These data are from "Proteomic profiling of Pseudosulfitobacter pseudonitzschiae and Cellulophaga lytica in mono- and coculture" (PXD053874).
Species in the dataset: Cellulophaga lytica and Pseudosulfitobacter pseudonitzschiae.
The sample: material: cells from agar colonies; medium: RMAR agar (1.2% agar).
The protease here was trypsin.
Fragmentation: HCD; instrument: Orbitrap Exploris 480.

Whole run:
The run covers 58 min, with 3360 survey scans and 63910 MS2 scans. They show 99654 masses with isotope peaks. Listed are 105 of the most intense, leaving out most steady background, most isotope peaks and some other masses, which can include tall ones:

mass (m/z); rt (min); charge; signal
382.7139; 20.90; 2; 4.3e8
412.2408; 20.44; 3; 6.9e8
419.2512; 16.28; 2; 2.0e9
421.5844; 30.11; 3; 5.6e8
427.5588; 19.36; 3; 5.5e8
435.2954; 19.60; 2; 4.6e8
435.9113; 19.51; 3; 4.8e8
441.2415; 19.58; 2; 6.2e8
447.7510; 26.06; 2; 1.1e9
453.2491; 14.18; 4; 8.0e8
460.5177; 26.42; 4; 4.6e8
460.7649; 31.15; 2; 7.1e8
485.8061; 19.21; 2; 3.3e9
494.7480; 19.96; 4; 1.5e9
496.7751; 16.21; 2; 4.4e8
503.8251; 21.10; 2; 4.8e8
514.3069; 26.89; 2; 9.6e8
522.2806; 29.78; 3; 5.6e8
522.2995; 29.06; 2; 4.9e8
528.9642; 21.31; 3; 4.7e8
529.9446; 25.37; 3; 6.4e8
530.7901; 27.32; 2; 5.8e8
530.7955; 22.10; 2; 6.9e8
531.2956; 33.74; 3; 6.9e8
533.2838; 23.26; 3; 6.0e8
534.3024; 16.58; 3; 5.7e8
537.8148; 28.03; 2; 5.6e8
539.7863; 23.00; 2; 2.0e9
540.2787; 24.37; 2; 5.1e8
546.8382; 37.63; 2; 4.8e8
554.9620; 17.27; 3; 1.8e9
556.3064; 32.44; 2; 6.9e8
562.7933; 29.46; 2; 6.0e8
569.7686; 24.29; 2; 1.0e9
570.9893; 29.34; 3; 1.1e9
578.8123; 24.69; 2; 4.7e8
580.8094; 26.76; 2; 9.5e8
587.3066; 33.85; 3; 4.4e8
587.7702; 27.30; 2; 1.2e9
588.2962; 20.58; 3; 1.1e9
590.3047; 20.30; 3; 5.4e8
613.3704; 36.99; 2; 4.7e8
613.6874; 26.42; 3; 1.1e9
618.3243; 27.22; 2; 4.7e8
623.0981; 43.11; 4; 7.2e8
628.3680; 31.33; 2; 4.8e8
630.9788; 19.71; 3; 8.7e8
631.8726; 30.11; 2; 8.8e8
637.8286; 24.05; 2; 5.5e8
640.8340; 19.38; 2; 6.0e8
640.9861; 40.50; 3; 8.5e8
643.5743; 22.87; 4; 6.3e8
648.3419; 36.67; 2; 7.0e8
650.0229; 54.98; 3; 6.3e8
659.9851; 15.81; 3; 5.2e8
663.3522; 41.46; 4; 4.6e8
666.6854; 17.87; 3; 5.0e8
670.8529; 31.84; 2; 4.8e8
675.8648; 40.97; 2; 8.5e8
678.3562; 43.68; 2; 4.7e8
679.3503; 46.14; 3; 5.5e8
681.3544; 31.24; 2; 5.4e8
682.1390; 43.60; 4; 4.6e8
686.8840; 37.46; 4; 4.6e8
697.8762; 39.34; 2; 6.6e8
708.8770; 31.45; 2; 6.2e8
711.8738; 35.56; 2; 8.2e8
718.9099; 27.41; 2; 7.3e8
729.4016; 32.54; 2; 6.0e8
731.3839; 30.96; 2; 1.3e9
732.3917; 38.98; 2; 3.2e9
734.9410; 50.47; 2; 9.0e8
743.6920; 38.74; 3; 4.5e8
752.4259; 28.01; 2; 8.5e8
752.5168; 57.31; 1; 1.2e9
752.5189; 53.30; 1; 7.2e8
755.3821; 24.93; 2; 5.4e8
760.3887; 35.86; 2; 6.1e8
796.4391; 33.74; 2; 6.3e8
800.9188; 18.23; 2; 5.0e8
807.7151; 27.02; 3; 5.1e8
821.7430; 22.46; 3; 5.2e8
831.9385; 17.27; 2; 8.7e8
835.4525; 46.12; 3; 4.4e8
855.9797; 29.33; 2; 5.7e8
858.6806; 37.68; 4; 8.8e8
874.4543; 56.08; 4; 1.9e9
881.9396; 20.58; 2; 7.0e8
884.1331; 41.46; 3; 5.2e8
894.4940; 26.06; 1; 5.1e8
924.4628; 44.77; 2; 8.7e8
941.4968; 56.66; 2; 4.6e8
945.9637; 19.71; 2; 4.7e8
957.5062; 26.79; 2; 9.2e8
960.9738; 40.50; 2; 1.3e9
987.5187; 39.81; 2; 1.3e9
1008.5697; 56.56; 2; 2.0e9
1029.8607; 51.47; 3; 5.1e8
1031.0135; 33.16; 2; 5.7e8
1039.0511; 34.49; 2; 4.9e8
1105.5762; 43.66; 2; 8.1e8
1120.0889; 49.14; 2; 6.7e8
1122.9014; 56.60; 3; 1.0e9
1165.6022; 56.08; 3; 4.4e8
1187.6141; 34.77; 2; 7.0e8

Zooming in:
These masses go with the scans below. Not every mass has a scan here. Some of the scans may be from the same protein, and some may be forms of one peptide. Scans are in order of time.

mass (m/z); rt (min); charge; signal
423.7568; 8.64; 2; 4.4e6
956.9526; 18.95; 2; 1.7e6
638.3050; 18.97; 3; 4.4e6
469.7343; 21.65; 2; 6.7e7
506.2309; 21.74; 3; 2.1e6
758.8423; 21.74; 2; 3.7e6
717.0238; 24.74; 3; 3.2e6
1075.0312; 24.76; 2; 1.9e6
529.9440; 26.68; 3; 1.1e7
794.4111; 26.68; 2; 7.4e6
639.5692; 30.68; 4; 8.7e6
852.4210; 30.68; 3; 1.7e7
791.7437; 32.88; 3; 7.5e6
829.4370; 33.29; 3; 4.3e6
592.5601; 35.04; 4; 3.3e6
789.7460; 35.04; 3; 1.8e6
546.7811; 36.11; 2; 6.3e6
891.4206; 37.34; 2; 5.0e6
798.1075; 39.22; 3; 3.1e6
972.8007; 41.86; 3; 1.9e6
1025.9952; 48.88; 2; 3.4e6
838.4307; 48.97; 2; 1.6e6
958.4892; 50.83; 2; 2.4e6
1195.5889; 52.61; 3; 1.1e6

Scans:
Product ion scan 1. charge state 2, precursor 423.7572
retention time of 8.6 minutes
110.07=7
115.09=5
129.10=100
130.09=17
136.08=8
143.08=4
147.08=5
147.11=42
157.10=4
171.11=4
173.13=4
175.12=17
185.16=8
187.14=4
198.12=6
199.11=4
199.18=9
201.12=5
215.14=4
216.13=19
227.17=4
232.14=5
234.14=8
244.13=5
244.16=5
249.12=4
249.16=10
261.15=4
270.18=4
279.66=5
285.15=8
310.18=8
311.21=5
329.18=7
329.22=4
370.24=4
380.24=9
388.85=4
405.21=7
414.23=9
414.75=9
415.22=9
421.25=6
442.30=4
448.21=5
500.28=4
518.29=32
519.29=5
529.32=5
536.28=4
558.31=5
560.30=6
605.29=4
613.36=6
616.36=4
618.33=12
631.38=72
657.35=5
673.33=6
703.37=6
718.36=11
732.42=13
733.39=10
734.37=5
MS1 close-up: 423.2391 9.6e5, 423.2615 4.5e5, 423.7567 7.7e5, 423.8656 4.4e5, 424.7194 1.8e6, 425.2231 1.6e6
Ions assigned:
ion	m/z
y1-H2O	129.10
y1-NH3	130.09
y1	147.11
b2-H2O	198.12
b2-NH3	199.11
b2	216.13
y2	234.14
internal LGN	285.15
b3-H2O	311.21
b3	329.22
y7++	380.24
p-H2O++	414.75
y5	518.29
y6	631.38
Possible sequences:
- SKLGNISK	high, 99%
From: Peptide deformylase (def, F0RFG8)

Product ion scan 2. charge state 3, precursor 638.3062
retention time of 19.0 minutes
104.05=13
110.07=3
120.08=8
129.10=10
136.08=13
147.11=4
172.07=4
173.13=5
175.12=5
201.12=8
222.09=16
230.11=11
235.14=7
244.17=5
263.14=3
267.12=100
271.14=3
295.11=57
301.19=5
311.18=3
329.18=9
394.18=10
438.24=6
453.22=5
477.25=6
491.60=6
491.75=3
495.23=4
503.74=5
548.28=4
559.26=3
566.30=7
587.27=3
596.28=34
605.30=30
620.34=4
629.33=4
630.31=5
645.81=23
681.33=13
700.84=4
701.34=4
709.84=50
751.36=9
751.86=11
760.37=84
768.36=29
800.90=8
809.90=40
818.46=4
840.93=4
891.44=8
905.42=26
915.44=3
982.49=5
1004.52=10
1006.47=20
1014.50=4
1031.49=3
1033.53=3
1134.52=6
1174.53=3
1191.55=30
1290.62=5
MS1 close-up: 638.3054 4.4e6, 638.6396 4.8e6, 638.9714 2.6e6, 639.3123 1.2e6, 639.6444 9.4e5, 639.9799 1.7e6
Ions assigned:
ion	m/z
imm. M	104.05
imm. H	110.07
imm. Y	136.08
internal VT-CO	173.13
y1	175.12
internal VT	201.12
internal QT	230.11
internal YV-CO	235.14
internal YV	263.14
a2	267.12
b2	295.11
internal VTGA	329.18
b3	394.18
y8++	453.22
y4	477.25
b4	495.23
y9++	503.74
y5	548.28
y10-NH3++	559.26
y11-H2O++	587.27
y11++	596.28
y6	605.30
y12++	645.81
y13++	681.33
y14-H2O++	700.84
y14-H2O++ iso1	701.34
y14++	709.84
y15-H2O++	751.36
y15-NH3++	751.86
y15++	760.37
y7	768.36
y16-H2O++	800.90
y16++	809.90
y17++	891.44
y8	905.42
y9	1006.47
y11-NH3	1174.53
y11	1191.55
y12	1290.62
Possible sequences:
- MYVTGAVGQTHYGASTNR	high, 99%
From: Glycoside hydrolase family 127 protein (Celly_1799, F0RBY8)

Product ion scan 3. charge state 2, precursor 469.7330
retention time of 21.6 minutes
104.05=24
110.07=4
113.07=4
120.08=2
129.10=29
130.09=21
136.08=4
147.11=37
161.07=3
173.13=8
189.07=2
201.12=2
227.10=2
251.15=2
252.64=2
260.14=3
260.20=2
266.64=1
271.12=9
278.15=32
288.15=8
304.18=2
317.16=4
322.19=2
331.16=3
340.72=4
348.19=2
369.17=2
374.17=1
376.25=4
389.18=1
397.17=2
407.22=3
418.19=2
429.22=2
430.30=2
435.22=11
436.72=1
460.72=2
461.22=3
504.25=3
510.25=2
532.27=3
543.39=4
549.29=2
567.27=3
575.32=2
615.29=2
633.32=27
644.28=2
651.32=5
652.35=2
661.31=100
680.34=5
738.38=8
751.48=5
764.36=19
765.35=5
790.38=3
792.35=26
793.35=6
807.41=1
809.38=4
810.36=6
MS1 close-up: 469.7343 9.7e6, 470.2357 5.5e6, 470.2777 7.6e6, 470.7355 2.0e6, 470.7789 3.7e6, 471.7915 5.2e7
Ions assigned:
ion	m/z
imm. M	104.05
imm. F	120.08
y1-H2O	129.10
y1-NH3	130.09
y1	147.11
internal PE	227.10
y2-H2O	260.14
b4++	266.64
b2-NH3	271.12
y2	278.15
b2	288.15
internal RF	304.18
b5++	331.16
internal FPE	374.17
y3-H2O	389.18
a3	407.22
b3-NH3	418.19
b3	435.22
p-H2O++	460.72
p-NH3++	461.22
y4	504.25
b4	532.27
a5	633.32
b5-NH3	644.28
y5	651.32
b5	661.31
a6	764.36
y6-NH3	790.38
b6	792.35
y6	807.41
Possible sequences:
- MRFPEMK	high, 99%
From: Peptide deformylase (def, F0RFG8)
Apparently also in the isolation window: GMAHIGLIK [z=2] - b2 189.07, y2 260.20, b4 397.17, y4 430.30, b5 510.25, y5 543.39, b6 567.27, y7 751.48

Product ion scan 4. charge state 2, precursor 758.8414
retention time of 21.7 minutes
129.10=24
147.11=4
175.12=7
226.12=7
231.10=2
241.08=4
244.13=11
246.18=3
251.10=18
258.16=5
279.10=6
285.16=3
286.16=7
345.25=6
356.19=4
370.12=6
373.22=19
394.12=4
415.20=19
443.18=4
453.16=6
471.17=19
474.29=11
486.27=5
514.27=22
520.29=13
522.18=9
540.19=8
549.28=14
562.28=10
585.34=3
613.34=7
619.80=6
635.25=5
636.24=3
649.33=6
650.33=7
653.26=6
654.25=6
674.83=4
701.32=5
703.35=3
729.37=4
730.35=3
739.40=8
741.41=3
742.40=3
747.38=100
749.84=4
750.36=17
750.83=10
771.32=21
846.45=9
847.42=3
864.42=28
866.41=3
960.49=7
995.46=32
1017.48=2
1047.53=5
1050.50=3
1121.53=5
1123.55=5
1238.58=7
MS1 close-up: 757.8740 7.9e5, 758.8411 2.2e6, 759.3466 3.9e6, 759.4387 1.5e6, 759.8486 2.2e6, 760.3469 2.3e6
Ions assigned:
ion	m/z
y1	175.12
a2	251.10
b2	279.10
y3-NH3	356.19
y3	373.22
b3	394.12
y4	520.29
y9++	562.28
y10++	619.80
b5-H2O	635.25
b5-NH3	636.24
y5	649.33
b5	653.26
y11++	701.32
p-H2O++	749.84
y7	864.42
y8	995.46
y9	1123.55
y10	1238.58
Possible sequences:
- DYDKMNTEFPTR	high, 99%
From: Glycoside hydrolase family 127 protein (Celly_1799, F0RBY8)

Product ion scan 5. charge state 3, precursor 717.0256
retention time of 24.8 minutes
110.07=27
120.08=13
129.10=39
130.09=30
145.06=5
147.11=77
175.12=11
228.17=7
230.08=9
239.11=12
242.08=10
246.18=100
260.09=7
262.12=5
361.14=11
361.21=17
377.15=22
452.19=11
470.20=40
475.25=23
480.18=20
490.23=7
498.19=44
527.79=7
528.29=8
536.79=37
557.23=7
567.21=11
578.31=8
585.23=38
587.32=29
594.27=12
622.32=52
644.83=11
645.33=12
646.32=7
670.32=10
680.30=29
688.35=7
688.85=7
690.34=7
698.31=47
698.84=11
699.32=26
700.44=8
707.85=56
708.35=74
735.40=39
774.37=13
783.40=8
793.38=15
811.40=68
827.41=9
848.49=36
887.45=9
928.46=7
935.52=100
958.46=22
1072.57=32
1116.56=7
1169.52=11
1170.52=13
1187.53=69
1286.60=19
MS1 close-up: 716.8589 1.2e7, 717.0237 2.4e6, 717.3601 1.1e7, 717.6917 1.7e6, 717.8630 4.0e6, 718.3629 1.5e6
Ions assigned:
ion	m/z
y1	175.12
y5	646.32
b12++	688.35
b12++ iso1	688.85
y6	774.37
y7	887.45
y9	1116.56
Possible sequences:
- AQEKDGYLQTQIQLNEDR	fairly high, 90%
From: Glycoside hydrolase family 127 protein (Celly_1799, F0RBY8)
Apparently also in the isolation window: GSDTHSLIFNDVK [z=2] - b2 145.06, y1 147.11, y2 246.18, b3 260.09, b4 361.14, y3 361.21, y4 475.25, b5 498.19, b6 585.23, y5 622.32, b7 698.31, y6 735.40, b8 811.40, y7 848.49, y8 935.52, b9 958.46, y9 1072.57, b11 1187.53, b12 1286.60

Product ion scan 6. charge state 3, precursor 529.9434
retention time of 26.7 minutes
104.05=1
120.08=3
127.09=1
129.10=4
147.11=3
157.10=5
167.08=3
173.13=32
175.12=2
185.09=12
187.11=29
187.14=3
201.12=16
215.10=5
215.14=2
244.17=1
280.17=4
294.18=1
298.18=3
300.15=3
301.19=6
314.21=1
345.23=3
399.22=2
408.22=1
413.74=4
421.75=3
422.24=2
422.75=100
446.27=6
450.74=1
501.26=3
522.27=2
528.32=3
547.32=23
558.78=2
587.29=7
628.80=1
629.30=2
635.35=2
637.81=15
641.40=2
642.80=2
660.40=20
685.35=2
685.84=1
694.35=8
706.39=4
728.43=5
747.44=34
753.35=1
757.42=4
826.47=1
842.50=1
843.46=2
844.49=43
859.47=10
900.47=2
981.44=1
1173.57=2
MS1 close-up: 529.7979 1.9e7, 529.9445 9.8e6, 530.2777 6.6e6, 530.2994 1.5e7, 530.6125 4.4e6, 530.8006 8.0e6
Ions assigned:
ion	m/z
imm. F	120.08
y1-H2O	129.10
y1	147.11
a2	173.13
b2	201.12
y2	294.18
b3	314.21
y3	408.22
y8++	450.74
y9++	501.26
y4	522.27
y10++	558.78
y11++	587.29
y12-H2O++	628.80
y12-NH3++	629.30
y5	635.35
y12++	637.81
y13-H2O++	685.35
y13-NH3++	685.84
y13++	694.35
y6	706.39
y8	900.47
y11	1173.57
Possible sequences:
- SLLTGDTGHALNNFK	high, 99%
From: Glycoside hydrolase family 127 protein (Celly_1799, F0RBY8)
Apparently also in the isolation window: TVMSIGGLPGK [z=2] - y3 301.19, y6 528.32, y7 641.40, y8 728.43, y9 859.47

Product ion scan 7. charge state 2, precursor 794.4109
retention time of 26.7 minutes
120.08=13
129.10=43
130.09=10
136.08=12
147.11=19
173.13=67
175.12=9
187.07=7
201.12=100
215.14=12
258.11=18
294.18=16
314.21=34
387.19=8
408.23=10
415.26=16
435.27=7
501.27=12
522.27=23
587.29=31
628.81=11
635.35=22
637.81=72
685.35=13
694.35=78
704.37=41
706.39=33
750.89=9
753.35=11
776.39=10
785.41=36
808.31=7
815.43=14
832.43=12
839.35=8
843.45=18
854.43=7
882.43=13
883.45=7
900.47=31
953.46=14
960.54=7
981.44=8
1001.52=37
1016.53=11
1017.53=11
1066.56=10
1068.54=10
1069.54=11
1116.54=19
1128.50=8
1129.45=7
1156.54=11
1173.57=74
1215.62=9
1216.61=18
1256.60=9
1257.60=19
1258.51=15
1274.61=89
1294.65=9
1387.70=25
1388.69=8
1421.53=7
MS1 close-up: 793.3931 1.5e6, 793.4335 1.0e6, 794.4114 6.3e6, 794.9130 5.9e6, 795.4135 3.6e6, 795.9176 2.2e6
Same neutral mass as scan 6, at another charge and at about the same time. Recurring here: that scan's y5, y6, y8, y9++, y11, y11++, y12++ and y13++.
Ions assigned:
ion	m/z
imm. F	120.08
y1-H2O	129.10
y1-NH3	130.09
y1	147.11
a2	173.13
b2	201.12
internal LT	215.14
y2	294.18
b3	314.21
internal LTGD	387.19
y3	408.23
b4	415.26
y9++	501.27
y4	522.27
y11++	587.29
y12-H2O++	628.81
y5	635.35
y12++	637.81
y13-H2O++	685.35
y13++	694.35
y6	706.39
y14++	750.89
p-H2O++	785.41
y7	843.45
a9	854.43
b9	882.43
y8-NH3	883.45
y8	900.47
b10	953.46
y9	1001.52
b11	1066.56
y10	1116.54
y11-NH3	1156.54
y11	1173.57
y12-H2O	1256.60
y12-NH3	1257.60
y12	1274.61
y13	1387.70
Possible sequences:
- SLLTGDTGHALNNFK	high, 99%
From: Glycoside hydrolase family 127 protein (Celly_1799, F0RBY8)

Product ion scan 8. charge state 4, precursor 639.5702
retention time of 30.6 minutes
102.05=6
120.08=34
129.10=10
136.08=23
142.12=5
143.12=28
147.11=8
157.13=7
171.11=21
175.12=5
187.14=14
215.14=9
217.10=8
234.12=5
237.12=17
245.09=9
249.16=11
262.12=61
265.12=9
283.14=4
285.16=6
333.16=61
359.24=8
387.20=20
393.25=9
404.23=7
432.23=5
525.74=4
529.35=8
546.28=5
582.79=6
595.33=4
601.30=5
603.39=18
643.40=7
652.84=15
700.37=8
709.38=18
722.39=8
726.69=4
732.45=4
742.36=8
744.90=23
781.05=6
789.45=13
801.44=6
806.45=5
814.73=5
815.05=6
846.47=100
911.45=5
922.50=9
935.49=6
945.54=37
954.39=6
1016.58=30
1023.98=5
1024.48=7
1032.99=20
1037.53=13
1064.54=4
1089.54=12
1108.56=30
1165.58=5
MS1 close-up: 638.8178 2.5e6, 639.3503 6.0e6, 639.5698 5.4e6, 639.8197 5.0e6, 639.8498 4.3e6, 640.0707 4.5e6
Ions assigned:
ion	m/z
imm. E	102.05
imm. F	120.08
imm. Y	136.08
y1	175.12
a2	187.14
b2	215.14
internal NGL	285.16
y3	359.24
y5	529.35
y6	643.40
y18+++	726.69
y19+++	781.05
y7	806.45
y20+++	814.73
y8	935.49
y17-H2O++	1023.98
y17-NH3++	1024.48
y17++	1032.99
y9	1064.54
y18++	1089.54
y10	1165.58
Possible sequences:
- ITYLDENFKEHTEEYNGLLAR	high, 99%
From: Peptide deformylase (def, F0RFG8)

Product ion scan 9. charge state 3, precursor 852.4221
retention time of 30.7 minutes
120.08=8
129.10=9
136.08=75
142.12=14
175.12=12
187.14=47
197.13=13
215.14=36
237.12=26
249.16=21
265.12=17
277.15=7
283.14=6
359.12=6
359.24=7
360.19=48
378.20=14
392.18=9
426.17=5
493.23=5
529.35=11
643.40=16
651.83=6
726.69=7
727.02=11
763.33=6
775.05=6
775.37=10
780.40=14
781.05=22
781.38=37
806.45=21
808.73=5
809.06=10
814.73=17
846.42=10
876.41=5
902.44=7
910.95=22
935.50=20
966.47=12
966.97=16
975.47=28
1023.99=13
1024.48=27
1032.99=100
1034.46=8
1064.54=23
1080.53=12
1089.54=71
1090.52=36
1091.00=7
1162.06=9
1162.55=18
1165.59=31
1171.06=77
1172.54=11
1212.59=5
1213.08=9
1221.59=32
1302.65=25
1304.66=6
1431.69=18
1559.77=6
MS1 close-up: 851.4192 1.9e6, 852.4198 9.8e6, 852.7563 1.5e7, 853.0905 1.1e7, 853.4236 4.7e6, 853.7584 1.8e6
The same neutral mass as scan 8, at another charge and at about the same time. The peaks in common include that scan's y7, y8, y9, y10, y17++, y18++, y18+++ and y19+++.
Ions assigned:
ion	m/z
imm. F	120.08
imm. Y	136.08
y1	175.12
a2	187.14
b2-H2O	197.13
b2	215.14
internal TY-CO	237.12
internal YL-CO	249.16
internal TY	265.12
internal YL	277.15
internal DEN	359.12
y3	359.24
b3-H2O	360.19
b3	378.20
internal YLD	392.18
internal TYLD	493.23
y5	529.35
y6	643.40
y11++	651.83
y18+++	726.69
y18+++ iso1	727.02
y13++	780.40
y19+++	781.05
y19+++ iso1	781.38
y7	806.45
p-H2O+++	846.42
y15-NH3++	902.44
y15++	910.95
y8	935.50
y16-H2O++	966.47
y16-NH3++	966.97
y16++	975.47
y17-H2O++	1023.99
y17-NH3++	1024.48
y17++	1032.99
y9	1064.54
y18-H2O++	1080.53
y18++	1089.54
y19-H2O++	1162.06
y19-NH3++	1162.55
y10	1165.59
y19++	1171.06
y20-H2O++	1212.59
y20-NH3++	1213.08
y20++	1221.59
y11	1302.65
y12	1431.69
y13	1559.77
Possible sequences:
- ITYLDENFKEHTEEYNGLLAR	high, 99%
From: Peptide deformylase (def, F0RFG8)

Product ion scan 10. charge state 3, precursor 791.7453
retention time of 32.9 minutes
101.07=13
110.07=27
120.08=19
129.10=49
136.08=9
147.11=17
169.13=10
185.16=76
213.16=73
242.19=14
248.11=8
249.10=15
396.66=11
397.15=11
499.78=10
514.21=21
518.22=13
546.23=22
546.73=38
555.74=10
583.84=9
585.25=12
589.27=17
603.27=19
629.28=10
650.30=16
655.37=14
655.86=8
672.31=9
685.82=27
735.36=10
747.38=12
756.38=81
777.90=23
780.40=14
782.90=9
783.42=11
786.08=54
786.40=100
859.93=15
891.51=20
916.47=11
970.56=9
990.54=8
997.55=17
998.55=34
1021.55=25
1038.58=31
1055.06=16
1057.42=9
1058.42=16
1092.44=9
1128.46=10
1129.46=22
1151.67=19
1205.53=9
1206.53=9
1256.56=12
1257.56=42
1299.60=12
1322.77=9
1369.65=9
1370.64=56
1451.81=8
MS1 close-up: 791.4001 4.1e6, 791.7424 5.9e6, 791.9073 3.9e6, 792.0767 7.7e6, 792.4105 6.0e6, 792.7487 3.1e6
Ions assigned:
ion	m/z
a1	101.07
imm. H	110.07
imm. F	120.08
y1-H2O	129.10
imm. Y	136.08
y1	147.11
y2-H2O	242.19
b2-H2O	248.11
b2-NH3	249.10
b6-H2O++	396.66
b6-NH3++	397.15
b8-NH3++	518.22
b9-H2O++	546.23
b9-NH3++	546.73
b10-NH3++	603.27
p-NH3+++	786.08
y8	891.51
y9-NH3	1021.55
y9	1038.58
b9-NH3	1092.44
y10	1151.67
b10-NH3	1205.53
Possible sequences:
- QHEYDHIEGILFTDKLSSLK	low, 60%
From: Peptide deformylase (def, F0RFG8), if the peptide is right

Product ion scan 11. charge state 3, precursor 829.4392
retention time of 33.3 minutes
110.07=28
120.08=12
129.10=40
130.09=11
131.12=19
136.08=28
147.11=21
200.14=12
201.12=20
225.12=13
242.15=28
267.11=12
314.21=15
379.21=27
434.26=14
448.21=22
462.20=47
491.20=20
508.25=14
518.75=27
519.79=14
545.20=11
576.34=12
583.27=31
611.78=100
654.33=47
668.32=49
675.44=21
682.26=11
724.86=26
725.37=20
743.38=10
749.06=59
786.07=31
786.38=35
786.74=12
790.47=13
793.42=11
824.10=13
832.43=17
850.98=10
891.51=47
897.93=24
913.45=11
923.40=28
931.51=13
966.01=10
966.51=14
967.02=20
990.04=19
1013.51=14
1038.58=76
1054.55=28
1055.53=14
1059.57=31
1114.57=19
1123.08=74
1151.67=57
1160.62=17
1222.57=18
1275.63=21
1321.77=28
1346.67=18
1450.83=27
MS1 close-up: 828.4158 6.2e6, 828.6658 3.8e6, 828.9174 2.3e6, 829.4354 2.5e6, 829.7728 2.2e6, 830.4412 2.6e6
Ions assigned:
ion	m/z
imm. H	110.07
imm. F	120.08
y1-H2O	129.10
y1-NH3	130.09
imm. Y	136.08
y1	147.11
internal LS	201.12
b2-NH3	225.12
b2	242.15
internal HE	267.11
b3	379.21
y4	434.26
b7++	462.20
b4	508.25
b8++	518.75
y9++	519.79
internal HEYD	545.20
y10++	576.34
b9++	583.27
b10++	611.78
b11++	668.32
y6	675.44
b12++	724.86
y19+++	749.06
y7	790.47
y15++	850.98
y8	891.51
b15-NH3++	897.93
b7	923.40
y17++	990.04
y9	1038.58
y18++	1054.55
y19-NH3++	1114.57
y19++	1123.08
y10	1151.67
y12	1321.77
y13	1450.83
Possible sequences:
- IQHEYDHIEGILFTDKLSSLK	high, 99%
From: Peptide deformylase (def, F0RFG8)

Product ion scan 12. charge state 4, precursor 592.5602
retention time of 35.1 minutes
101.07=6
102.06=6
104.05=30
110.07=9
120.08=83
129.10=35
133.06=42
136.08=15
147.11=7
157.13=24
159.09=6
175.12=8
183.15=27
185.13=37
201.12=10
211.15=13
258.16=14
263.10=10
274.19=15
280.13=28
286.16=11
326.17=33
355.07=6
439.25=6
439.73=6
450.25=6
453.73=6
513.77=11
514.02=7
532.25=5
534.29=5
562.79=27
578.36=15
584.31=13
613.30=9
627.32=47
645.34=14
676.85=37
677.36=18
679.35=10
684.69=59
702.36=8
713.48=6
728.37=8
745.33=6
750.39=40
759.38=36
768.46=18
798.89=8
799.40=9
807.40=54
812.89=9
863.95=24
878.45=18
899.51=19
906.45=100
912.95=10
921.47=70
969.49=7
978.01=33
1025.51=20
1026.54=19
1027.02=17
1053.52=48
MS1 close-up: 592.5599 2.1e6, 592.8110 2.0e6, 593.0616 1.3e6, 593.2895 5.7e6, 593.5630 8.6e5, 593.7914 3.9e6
Ions assigned:
ion	m/z
imm. E	102.06
imm. M	104.05
imm. H	110.07
imm. F	120.08
a2	157.13
y1	175.12
internal PL-CO	183.15
b2	185.13
internal PL	211.15
y2	274.19
internal PLD	326.17
internal PLDI	439.25
y17++++	513.77
y17++++ iso1	514.02
y8++	534.29
y9++	562.79
y10++	627.32
y11++	676.85
y17+++	684.69
y18+++	728.37
y12++	750.39
y13-NH3++	798.89
y13++	807.40
y14++	863.95
y15-NH3++	912.95
y15++	921.47
y16-NH3++	969.49
y16++	978.01
y17++	1026.54
Possible sequences:
- IAMPLDINFVEGHERIEEVR	high, 99%
From: Glycoside hydrolase family 127 protein (Celly_1799, F0RBY8)

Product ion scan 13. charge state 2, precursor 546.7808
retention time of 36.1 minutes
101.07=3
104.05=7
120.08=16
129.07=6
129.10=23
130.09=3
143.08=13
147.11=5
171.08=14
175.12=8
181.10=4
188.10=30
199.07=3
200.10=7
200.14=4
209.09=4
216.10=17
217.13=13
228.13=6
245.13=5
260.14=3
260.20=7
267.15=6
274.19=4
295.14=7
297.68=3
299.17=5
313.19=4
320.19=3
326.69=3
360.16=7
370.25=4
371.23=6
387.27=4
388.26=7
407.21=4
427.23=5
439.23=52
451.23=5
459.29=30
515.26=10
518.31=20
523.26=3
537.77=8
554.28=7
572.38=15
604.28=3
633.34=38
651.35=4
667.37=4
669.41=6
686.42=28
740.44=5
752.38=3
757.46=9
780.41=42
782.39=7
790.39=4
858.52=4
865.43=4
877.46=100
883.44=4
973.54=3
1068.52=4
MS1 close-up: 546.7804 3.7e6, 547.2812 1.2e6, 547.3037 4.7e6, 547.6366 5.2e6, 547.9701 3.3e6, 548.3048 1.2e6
Ions assigned:
ion	m/z
imm. M	104.05
imm. F	120.08
y1	175.12
a2	188.10
b2-NH3	199.07
b2	216.10
internal PF-CO	217.13
internal PF	245.13
y2	274.19
b3-H2O	295.14
internal PFD	360.16
y3-NH3	370.25
y3	387.27
y7++	439.23
y4	518.31
p-H2O++	537.77
internal PFDML	604.28
y5	633.34
y6	780.41
y7	877.46
Possible sequences:
- NTPFDMLVR	high, 99%
From: Glycoside hydrolase family 127 protein (Celly_1799, F0RBY8)
Apparently also in the isolation window: MKFFIDTANLAQIK [z=3] - y1 147.11, b2 260.14, y2 260.20, y3 388.26, b3 407.21, y4 459.29, b4 554.28, y5 572.38, b5 667.37, y6 686.42, y7 757.46, b6 782.39, b7 883.44, y9 973.54, b9 1068.52

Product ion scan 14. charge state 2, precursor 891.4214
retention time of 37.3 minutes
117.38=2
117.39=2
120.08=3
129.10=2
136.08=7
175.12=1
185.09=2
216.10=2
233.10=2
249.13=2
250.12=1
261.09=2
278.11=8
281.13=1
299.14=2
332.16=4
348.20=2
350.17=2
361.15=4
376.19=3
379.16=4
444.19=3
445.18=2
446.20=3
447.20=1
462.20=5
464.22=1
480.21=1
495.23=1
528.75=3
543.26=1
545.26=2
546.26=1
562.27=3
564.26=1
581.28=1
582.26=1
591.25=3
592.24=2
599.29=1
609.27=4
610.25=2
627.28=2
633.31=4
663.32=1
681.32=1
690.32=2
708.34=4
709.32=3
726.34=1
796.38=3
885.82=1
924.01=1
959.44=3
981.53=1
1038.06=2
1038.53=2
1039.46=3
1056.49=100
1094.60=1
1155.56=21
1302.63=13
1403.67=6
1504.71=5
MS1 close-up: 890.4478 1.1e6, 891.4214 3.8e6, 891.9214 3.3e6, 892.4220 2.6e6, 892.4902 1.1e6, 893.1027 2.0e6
Ions assigned:
ion	m/z
imm. F	120.08
imm. Y	136.08
y1	175.12
internal NT	216.10
a2	250.12
b2-NH3	261.09
b2	278.11
b3-H2O	361.15
y3	376.19
b3	379.16
b4-H2O	462.20
internal NTTF	464.22
b4	480.21
y8++	528.75
y4	562.27
a5	599.29
b5-H2O	609.27
b5-NH3	610.25
b5	627.28
y5	633.31
b6-H2O	708.34
b6-NH3	709.32
b6	726.34
y6	796.38
y7	959.44
y8-NH3	1039.46
y8	1056.49
y9	1155.56
y10	1302.63
y11	1403.67
y12	1504.71
Possible sequences:
- YNTTFVPYYAWSNR	high, 99%
From: Glycoside hydrolase family 127 protein (Celly_1799, F0RBY8)

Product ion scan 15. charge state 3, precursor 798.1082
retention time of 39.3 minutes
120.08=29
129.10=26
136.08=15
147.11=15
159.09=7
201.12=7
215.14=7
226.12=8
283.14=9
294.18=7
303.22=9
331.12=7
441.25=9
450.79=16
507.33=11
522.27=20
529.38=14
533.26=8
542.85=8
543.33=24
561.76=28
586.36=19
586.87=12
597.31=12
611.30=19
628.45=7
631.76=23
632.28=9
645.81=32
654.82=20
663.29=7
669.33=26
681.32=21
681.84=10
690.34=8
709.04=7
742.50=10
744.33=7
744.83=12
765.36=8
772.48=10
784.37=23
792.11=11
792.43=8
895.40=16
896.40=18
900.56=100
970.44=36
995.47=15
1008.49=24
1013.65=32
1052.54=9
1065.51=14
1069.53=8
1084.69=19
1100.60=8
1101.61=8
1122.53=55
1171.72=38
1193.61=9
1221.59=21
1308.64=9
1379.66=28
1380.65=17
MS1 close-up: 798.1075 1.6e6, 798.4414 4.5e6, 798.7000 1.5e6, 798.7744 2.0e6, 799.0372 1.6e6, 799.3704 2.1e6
Ions assigned:
ion	m/z
imm. F	120.08
y1-H2O	129.10
imm. Y	136.08
y1	147.11
internal IT	215.14
y2	303.22
y8++	450.79
y9++	507.33
y4	529.38
b9++	533.26
y10++	542.85
b10++	561.76
y11++	586.36
b11++	611.30
y5	628.45
b12-H2O++	645.81
b12++	654.82
b13-H2O++	681.32
b13++	690.34
y6	742.50
p-H2O+++	792.11
p-NH3+++	792.43
b7	895.40
y8	900.56
b8	1008.49
y9	1013.65
b9	1065.51
y10	1084.69
b10	1122.53
y11	1171.72
b11	1221.59
b12	1308.64
b13	1379.66
Possible sequences:
- SEYRPDFLGGVSAITGNVLLRK	high, 99%
From: Glycoside hydrolase family 127 protein (Celly_1799, F0RBY8)
Apparently also in the isolation window: NSPHTLDMVTNDVWDFPYSR [z=3] - y4 522.27, y5 669.33, b7 765.36, y6 784.37, b8 896.40, y7 970.44, b9 995.47

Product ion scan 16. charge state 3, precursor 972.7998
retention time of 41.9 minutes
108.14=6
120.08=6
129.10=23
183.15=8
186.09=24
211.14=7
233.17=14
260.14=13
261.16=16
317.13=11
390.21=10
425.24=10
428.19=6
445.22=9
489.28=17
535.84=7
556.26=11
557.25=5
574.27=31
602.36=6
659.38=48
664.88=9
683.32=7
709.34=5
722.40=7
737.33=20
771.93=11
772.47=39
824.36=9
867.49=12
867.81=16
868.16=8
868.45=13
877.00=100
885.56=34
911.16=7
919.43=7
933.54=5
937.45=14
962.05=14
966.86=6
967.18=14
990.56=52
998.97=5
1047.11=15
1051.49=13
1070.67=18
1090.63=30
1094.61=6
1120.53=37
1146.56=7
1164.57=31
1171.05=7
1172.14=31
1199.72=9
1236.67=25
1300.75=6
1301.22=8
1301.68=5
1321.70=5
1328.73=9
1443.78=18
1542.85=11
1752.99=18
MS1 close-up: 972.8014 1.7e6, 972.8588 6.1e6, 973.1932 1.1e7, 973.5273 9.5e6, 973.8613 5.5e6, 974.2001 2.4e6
Ions assigned:
ion	m/z
imm. F	120.08
y1-H2O	129.10
a2	233.17
b2	261.16
y20++	1120.53
y10-NH3	1146.56
y21++	1171.05
Possible sequences:
- FLVDTTPFSDDEDLSAEEQKALNGFK	low, 60%
From: Peptide deformylase (def, F0RFG8), if the peptide is right

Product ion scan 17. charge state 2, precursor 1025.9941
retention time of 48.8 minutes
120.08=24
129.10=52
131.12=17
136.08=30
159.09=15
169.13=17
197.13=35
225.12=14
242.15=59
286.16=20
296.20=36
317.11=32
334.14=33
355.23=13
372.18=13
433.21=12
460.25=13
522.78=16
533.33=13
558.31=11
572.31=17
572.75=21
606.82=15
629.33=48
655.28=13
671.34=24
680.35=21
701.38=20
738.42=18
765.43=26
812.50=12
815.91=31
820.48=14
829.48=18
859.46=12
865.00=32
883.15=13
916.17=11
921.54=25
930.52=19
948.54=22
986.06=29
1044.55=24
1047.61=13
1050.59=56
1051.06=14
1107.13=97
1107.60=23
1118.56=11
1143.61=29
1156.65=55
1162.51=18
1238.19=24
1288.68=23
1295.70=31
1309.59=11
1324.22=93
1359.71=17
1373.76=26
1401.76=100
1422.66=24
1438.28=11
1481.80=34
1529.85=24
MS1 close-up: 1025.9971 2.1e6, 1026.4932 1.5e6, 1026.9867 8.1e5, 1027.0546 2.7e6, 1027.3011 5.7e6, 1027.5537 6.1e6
Ions assigned:
ion	m/z
imm. F	120.08
imm. W	159.09
y2	334.14
y3	433.21
b10-H2O++	572.75
y5	629.33
b10	1162.51
b12	1422.66
Possible sequences:
- NNEKESEMTVFLPVVWE	fairly high, 90%
From: Glycoside hydrolase family 127 protein (Celly_1799, F0RBY8)

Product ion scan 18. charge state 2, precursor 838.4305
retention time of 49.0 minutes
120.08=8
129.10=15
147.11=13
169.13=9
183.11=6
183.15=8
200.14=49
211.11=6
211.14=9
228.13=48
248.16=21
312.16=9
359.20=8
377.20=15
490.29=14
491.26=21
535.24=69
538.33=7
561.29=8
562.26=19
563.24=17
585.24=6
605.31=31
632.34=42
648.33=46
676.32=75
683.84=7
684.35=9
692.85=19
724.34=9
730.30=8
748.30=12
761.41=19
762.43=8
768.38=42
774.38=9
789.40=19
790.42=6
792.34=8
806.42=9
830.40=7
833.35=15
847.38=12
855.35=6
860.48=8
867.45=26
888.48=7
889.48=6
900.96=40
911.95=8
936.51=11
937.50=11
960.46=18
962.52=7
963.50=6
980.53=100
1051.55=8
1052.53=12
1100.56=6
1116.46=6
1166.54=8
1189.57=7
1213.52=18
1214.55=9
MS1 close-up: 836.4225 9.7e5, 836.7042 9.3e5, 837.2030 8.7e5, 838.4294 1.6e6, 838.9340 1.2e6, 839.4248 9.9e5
Ions assigned: none made
Possible sequences: unidentified

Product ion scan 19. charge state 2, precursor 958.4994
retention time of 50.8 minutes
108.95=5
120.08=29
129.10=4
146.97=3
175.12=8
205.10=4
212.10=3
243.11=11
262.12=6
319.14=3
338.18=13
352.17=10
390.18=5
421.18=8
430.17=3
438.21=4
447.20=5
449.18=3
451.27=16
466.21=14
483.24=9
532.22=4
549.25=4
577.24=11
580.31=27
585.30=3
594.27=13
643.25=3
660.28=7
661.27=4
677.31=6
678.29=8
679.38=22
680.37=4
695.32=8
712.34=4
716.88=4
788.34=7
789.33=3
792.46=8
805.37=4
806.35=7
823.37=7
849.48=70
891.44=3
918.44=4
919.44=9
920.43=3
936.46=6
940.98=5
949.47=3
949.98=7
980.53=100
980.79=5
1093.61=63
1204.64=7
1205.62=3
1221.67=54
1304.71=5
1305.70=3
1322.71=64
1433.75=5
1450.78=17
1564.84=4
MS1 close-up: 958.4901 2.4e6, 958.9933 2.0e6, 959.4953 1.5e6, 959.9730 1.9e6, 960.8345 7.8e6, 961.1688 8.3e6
Ions assigned:
ion	m/z
imm. F	120.08
y1	175.12
b2	205.10
internal NQ	243.11
internal FN	262.12
internal GFN	319.14
y2	338.18
b3	352.17
internal FNQ	390.18
a4	438.21
internal GFNQ	447.20
b4-NH3	449.18
y3	451.27
b4	466.21
b5-NH3	577.24
y4	580.31
b5	594.27
b6-H2O	677.31
b6-NH3	678.29
y5	679.38
b6	695.32
y12-H2O++	716.88
y6	792.46
b7-H2O	805.37
b7-NH3	806.35
b7	823.37
y7	849.48
b8-H2O	918.44
b8-NH3	919.44
b8	936.46
p-NH3++	949.98
y8	980.53
y9	1093.61
y10-NH3	1204.64
y10	1221.67
y11-H2O	1304.71
y11-NH3	1305.70
y11	1322.71
y12-NH3	1433.75
y12	1450.78
y13	1564.84
Possible sequences:
- FGFNQTQIMGLVELYR	fairly high, 90%
From: Glycoside hydrolase family 127 protein (Celly_1799, F0RBY8)

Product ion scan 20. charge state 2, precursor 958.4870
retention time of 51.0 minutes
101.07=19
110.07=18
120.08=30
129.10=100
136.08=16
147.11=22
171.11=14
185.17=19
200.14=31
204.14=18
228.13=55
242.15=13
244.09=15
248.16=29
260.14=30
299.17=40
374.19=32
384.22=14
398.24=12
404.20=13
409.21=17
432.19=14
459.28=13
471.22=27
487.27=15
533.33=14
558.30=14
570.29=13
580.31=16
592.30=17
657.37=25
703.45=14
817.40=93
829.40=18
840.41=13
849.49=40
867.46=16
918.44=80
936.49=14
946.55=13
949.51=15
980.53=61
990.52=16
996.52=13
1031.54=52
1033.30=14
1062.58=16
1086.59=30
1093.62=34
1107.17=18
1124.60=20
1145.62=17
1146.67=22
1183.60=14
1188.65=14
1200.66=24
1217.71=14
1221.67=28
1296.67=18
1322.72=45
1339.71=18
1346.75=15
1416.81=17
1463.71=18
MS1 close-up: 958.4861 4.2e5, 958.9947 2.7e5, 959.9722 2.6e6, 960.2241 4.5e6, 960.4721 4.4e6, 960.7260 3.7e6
Same precursor as scan 19 and at about the same time. Recurring here: scan 19's y4, y7, y8, y9, y10 and y11.
Ions assigned:
ion	m/z
imm. Q	101.07
imm. F	120.08
imm. Y	136.08
y4	580.31
y7	849.49
b8-H2O	918.44
y8	980.53
y9	1093.62
y10	1221.67
y11	1322.72
Possible sequences:
- FGFNQTQIMGLVELYR	fairly high, 90%
From: Glycoside hydrolase family 127 protein (Celly_1799, F0RBY8)
Apparently also in the isolation window: NLNEVEEIAGNIIGM[Oxidation]NLITPQTSAEGK [z=3] - y1 147.11, y2 204.14, b2 228.13, b4 471.22, b5 570.29, y6 592.30, y8 817.40, y10 1031.54

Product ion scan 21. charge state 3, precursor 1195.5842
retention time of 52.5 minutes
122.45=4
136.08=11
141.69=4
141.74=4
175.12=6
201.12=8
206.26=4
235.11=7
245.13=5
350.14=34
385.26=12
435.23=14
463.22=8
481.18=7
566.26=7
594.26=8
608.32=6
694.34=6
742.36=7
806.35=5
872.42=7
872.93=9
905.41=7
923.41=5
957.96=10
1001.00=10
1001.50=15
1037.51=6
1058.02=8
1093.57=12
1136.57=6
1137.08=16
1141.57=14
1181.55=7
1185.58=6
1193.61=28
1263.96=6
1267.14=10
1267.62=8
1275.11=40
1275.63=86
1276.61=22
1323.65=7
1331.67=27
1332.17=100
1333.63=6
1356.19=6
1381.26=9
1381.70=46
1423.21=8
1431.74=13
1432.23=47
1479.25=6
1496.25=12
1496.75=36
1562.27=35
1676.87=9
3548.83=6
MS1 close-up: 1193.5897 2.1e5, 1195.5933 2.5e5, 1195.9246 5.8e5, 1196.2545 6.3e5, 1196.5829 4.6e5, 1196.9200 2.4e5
Ions assigned:
ion	m/z
imm. Y	136.08
y1	175.12
b2	235.11
b3	350.14
y3	385.26
a4	435.23
b4	463.22
a5	566.26
b5	594.26
y9++	608.32
y11++	694.34
b7-H2O	806.35
y14++	872.42
y14++ iso1	872.93
b8-H2O	905.41
b8	923.41
y17++	1001.00
y17++ iso1	1001.50
y20++	1136.57
b10-H2O	1181.55
y21++	1193.61
y22++	1275.11
y23++	1331.67
y25-NH3++	1423.21
y25++	1431.74
y26++	1496.25
y26++ iso1	1496.75
Possible sequences:
- YADIMETVLYNSALSGINLEGDRYYYANPLR	high, 99%
From: Glycoside hydrolase family 127 protein (Celly_1799, F0RBY8)

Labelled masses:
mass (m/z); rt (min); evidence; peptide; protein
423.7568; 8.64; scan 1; SKLGNISK; def
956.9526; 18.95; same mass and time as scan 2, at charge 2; MYVTGAVGQTHYGASTNR; Glycoside hydrolase family 127 protein (F0RBY8)
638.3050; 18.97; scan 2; MYVTGAVGQTHYGASTNR; Glycoside hydrolase family 127 protein (F0RBY8)
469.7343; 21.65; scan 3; MRFPEMK; def
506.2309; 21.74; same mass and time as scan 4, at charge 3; DYDKMNTEFPTR; Glycoside hydrolase family 127 protein (F0RBY8)
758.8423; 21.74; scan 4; DYDKMNTEFPTR; Glycoside hydrolase family 127 protein (F0RBY8)
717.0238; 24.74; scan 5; AQEKDGYLQTQIQLNEDR; Glycoside hydrolase family 127 protein (F0RBY8)
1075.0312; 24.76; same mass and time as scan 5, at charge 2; AQEKDGYLQTQIQLNEDR; Glycoside hydrolase family 127 protein (F0RBY8)
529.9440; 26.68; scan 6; SLLTGDTGHALNNFK; Glycoside hydrolase family 127 protein (F0RBY8)
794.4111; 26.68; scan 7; SLLTGDTGHALNNFK; Glycoside hydrolase family 127 protein (F0RBY8)
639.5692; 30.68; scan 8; ITYLDENFKEHTEEYNGLLAR; def
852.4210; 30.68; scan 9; ITYLDENFKEHTEEYNGLLAR; def
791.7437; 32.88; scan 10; QHEYDHIEGILFTDKLSSLK (uncertain); def, if the peptide is right
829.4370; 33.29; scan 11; IQHEYDHIEGILFTDKLSSLK; def
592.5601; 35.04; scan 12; IAMPLDINFVEGHERIEEVR; Glycoside hydrolase family 127 protein (F0RBY8)
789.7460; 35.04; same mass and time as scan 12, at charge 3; IAMPLDINFVEGHERIEEVR; Glycoside hydrolase family 127 protein (F0RBY8)
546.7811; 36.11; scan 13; NTPFDMLVR; Glycoside hydrolase family 127 protein (F0RBY8)
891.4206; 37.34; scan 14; YNTTFVPYYAWSNR; Glycoside hydrolase family 127 protein (F0RBY8)
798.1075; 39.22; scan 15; SEYRPDFLGGVSAITGNVLLRK; Glycoside hydrolase family 127 protein (F0RBY8)
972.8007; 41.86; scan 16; FLVDTTPFSDDEDLSAEEQKALNGFK (uncertain); def, if the peptide is right
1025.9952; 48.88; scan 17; NNEKESEMTVFLPVVWE; Glycoside hydrolase family 127 protein (F0RBY8)
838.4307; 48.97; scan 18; unknown; -
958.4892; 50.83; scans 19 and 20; FGFNQTQIMGLVELYR; Glycoside hydrolase family 127 protein (F0RBY8)
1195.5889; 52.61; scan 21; YADIMETVLYNSALSGINLEGDRYYYANPLR; Glycoside hydrolase family 127 protein (F0RBY8)

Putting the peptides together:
- Scans 1, 3, 8, 9 and 11: 4 peptides of Peptide deformylase (def, F0RFG8). These scans cover residues 123-143, 145-165, 171-178 and 187-193 of its 196 residues. Scans 10 and 16 may belong here too.
- Scans 2, 4, 5, 6, 7, 12, 13, 14, 15, 17, 19, 20 and 21: 11 peptides of Glycoside hydrolase family 127 protein (Celly_1799, F0RBY8). These scans cover residues 90-104, 157-174, 232-247, 339-356, 400-430, 437-448, 523-531, 572-591, 630-651 and 671-701 of its 701 residues.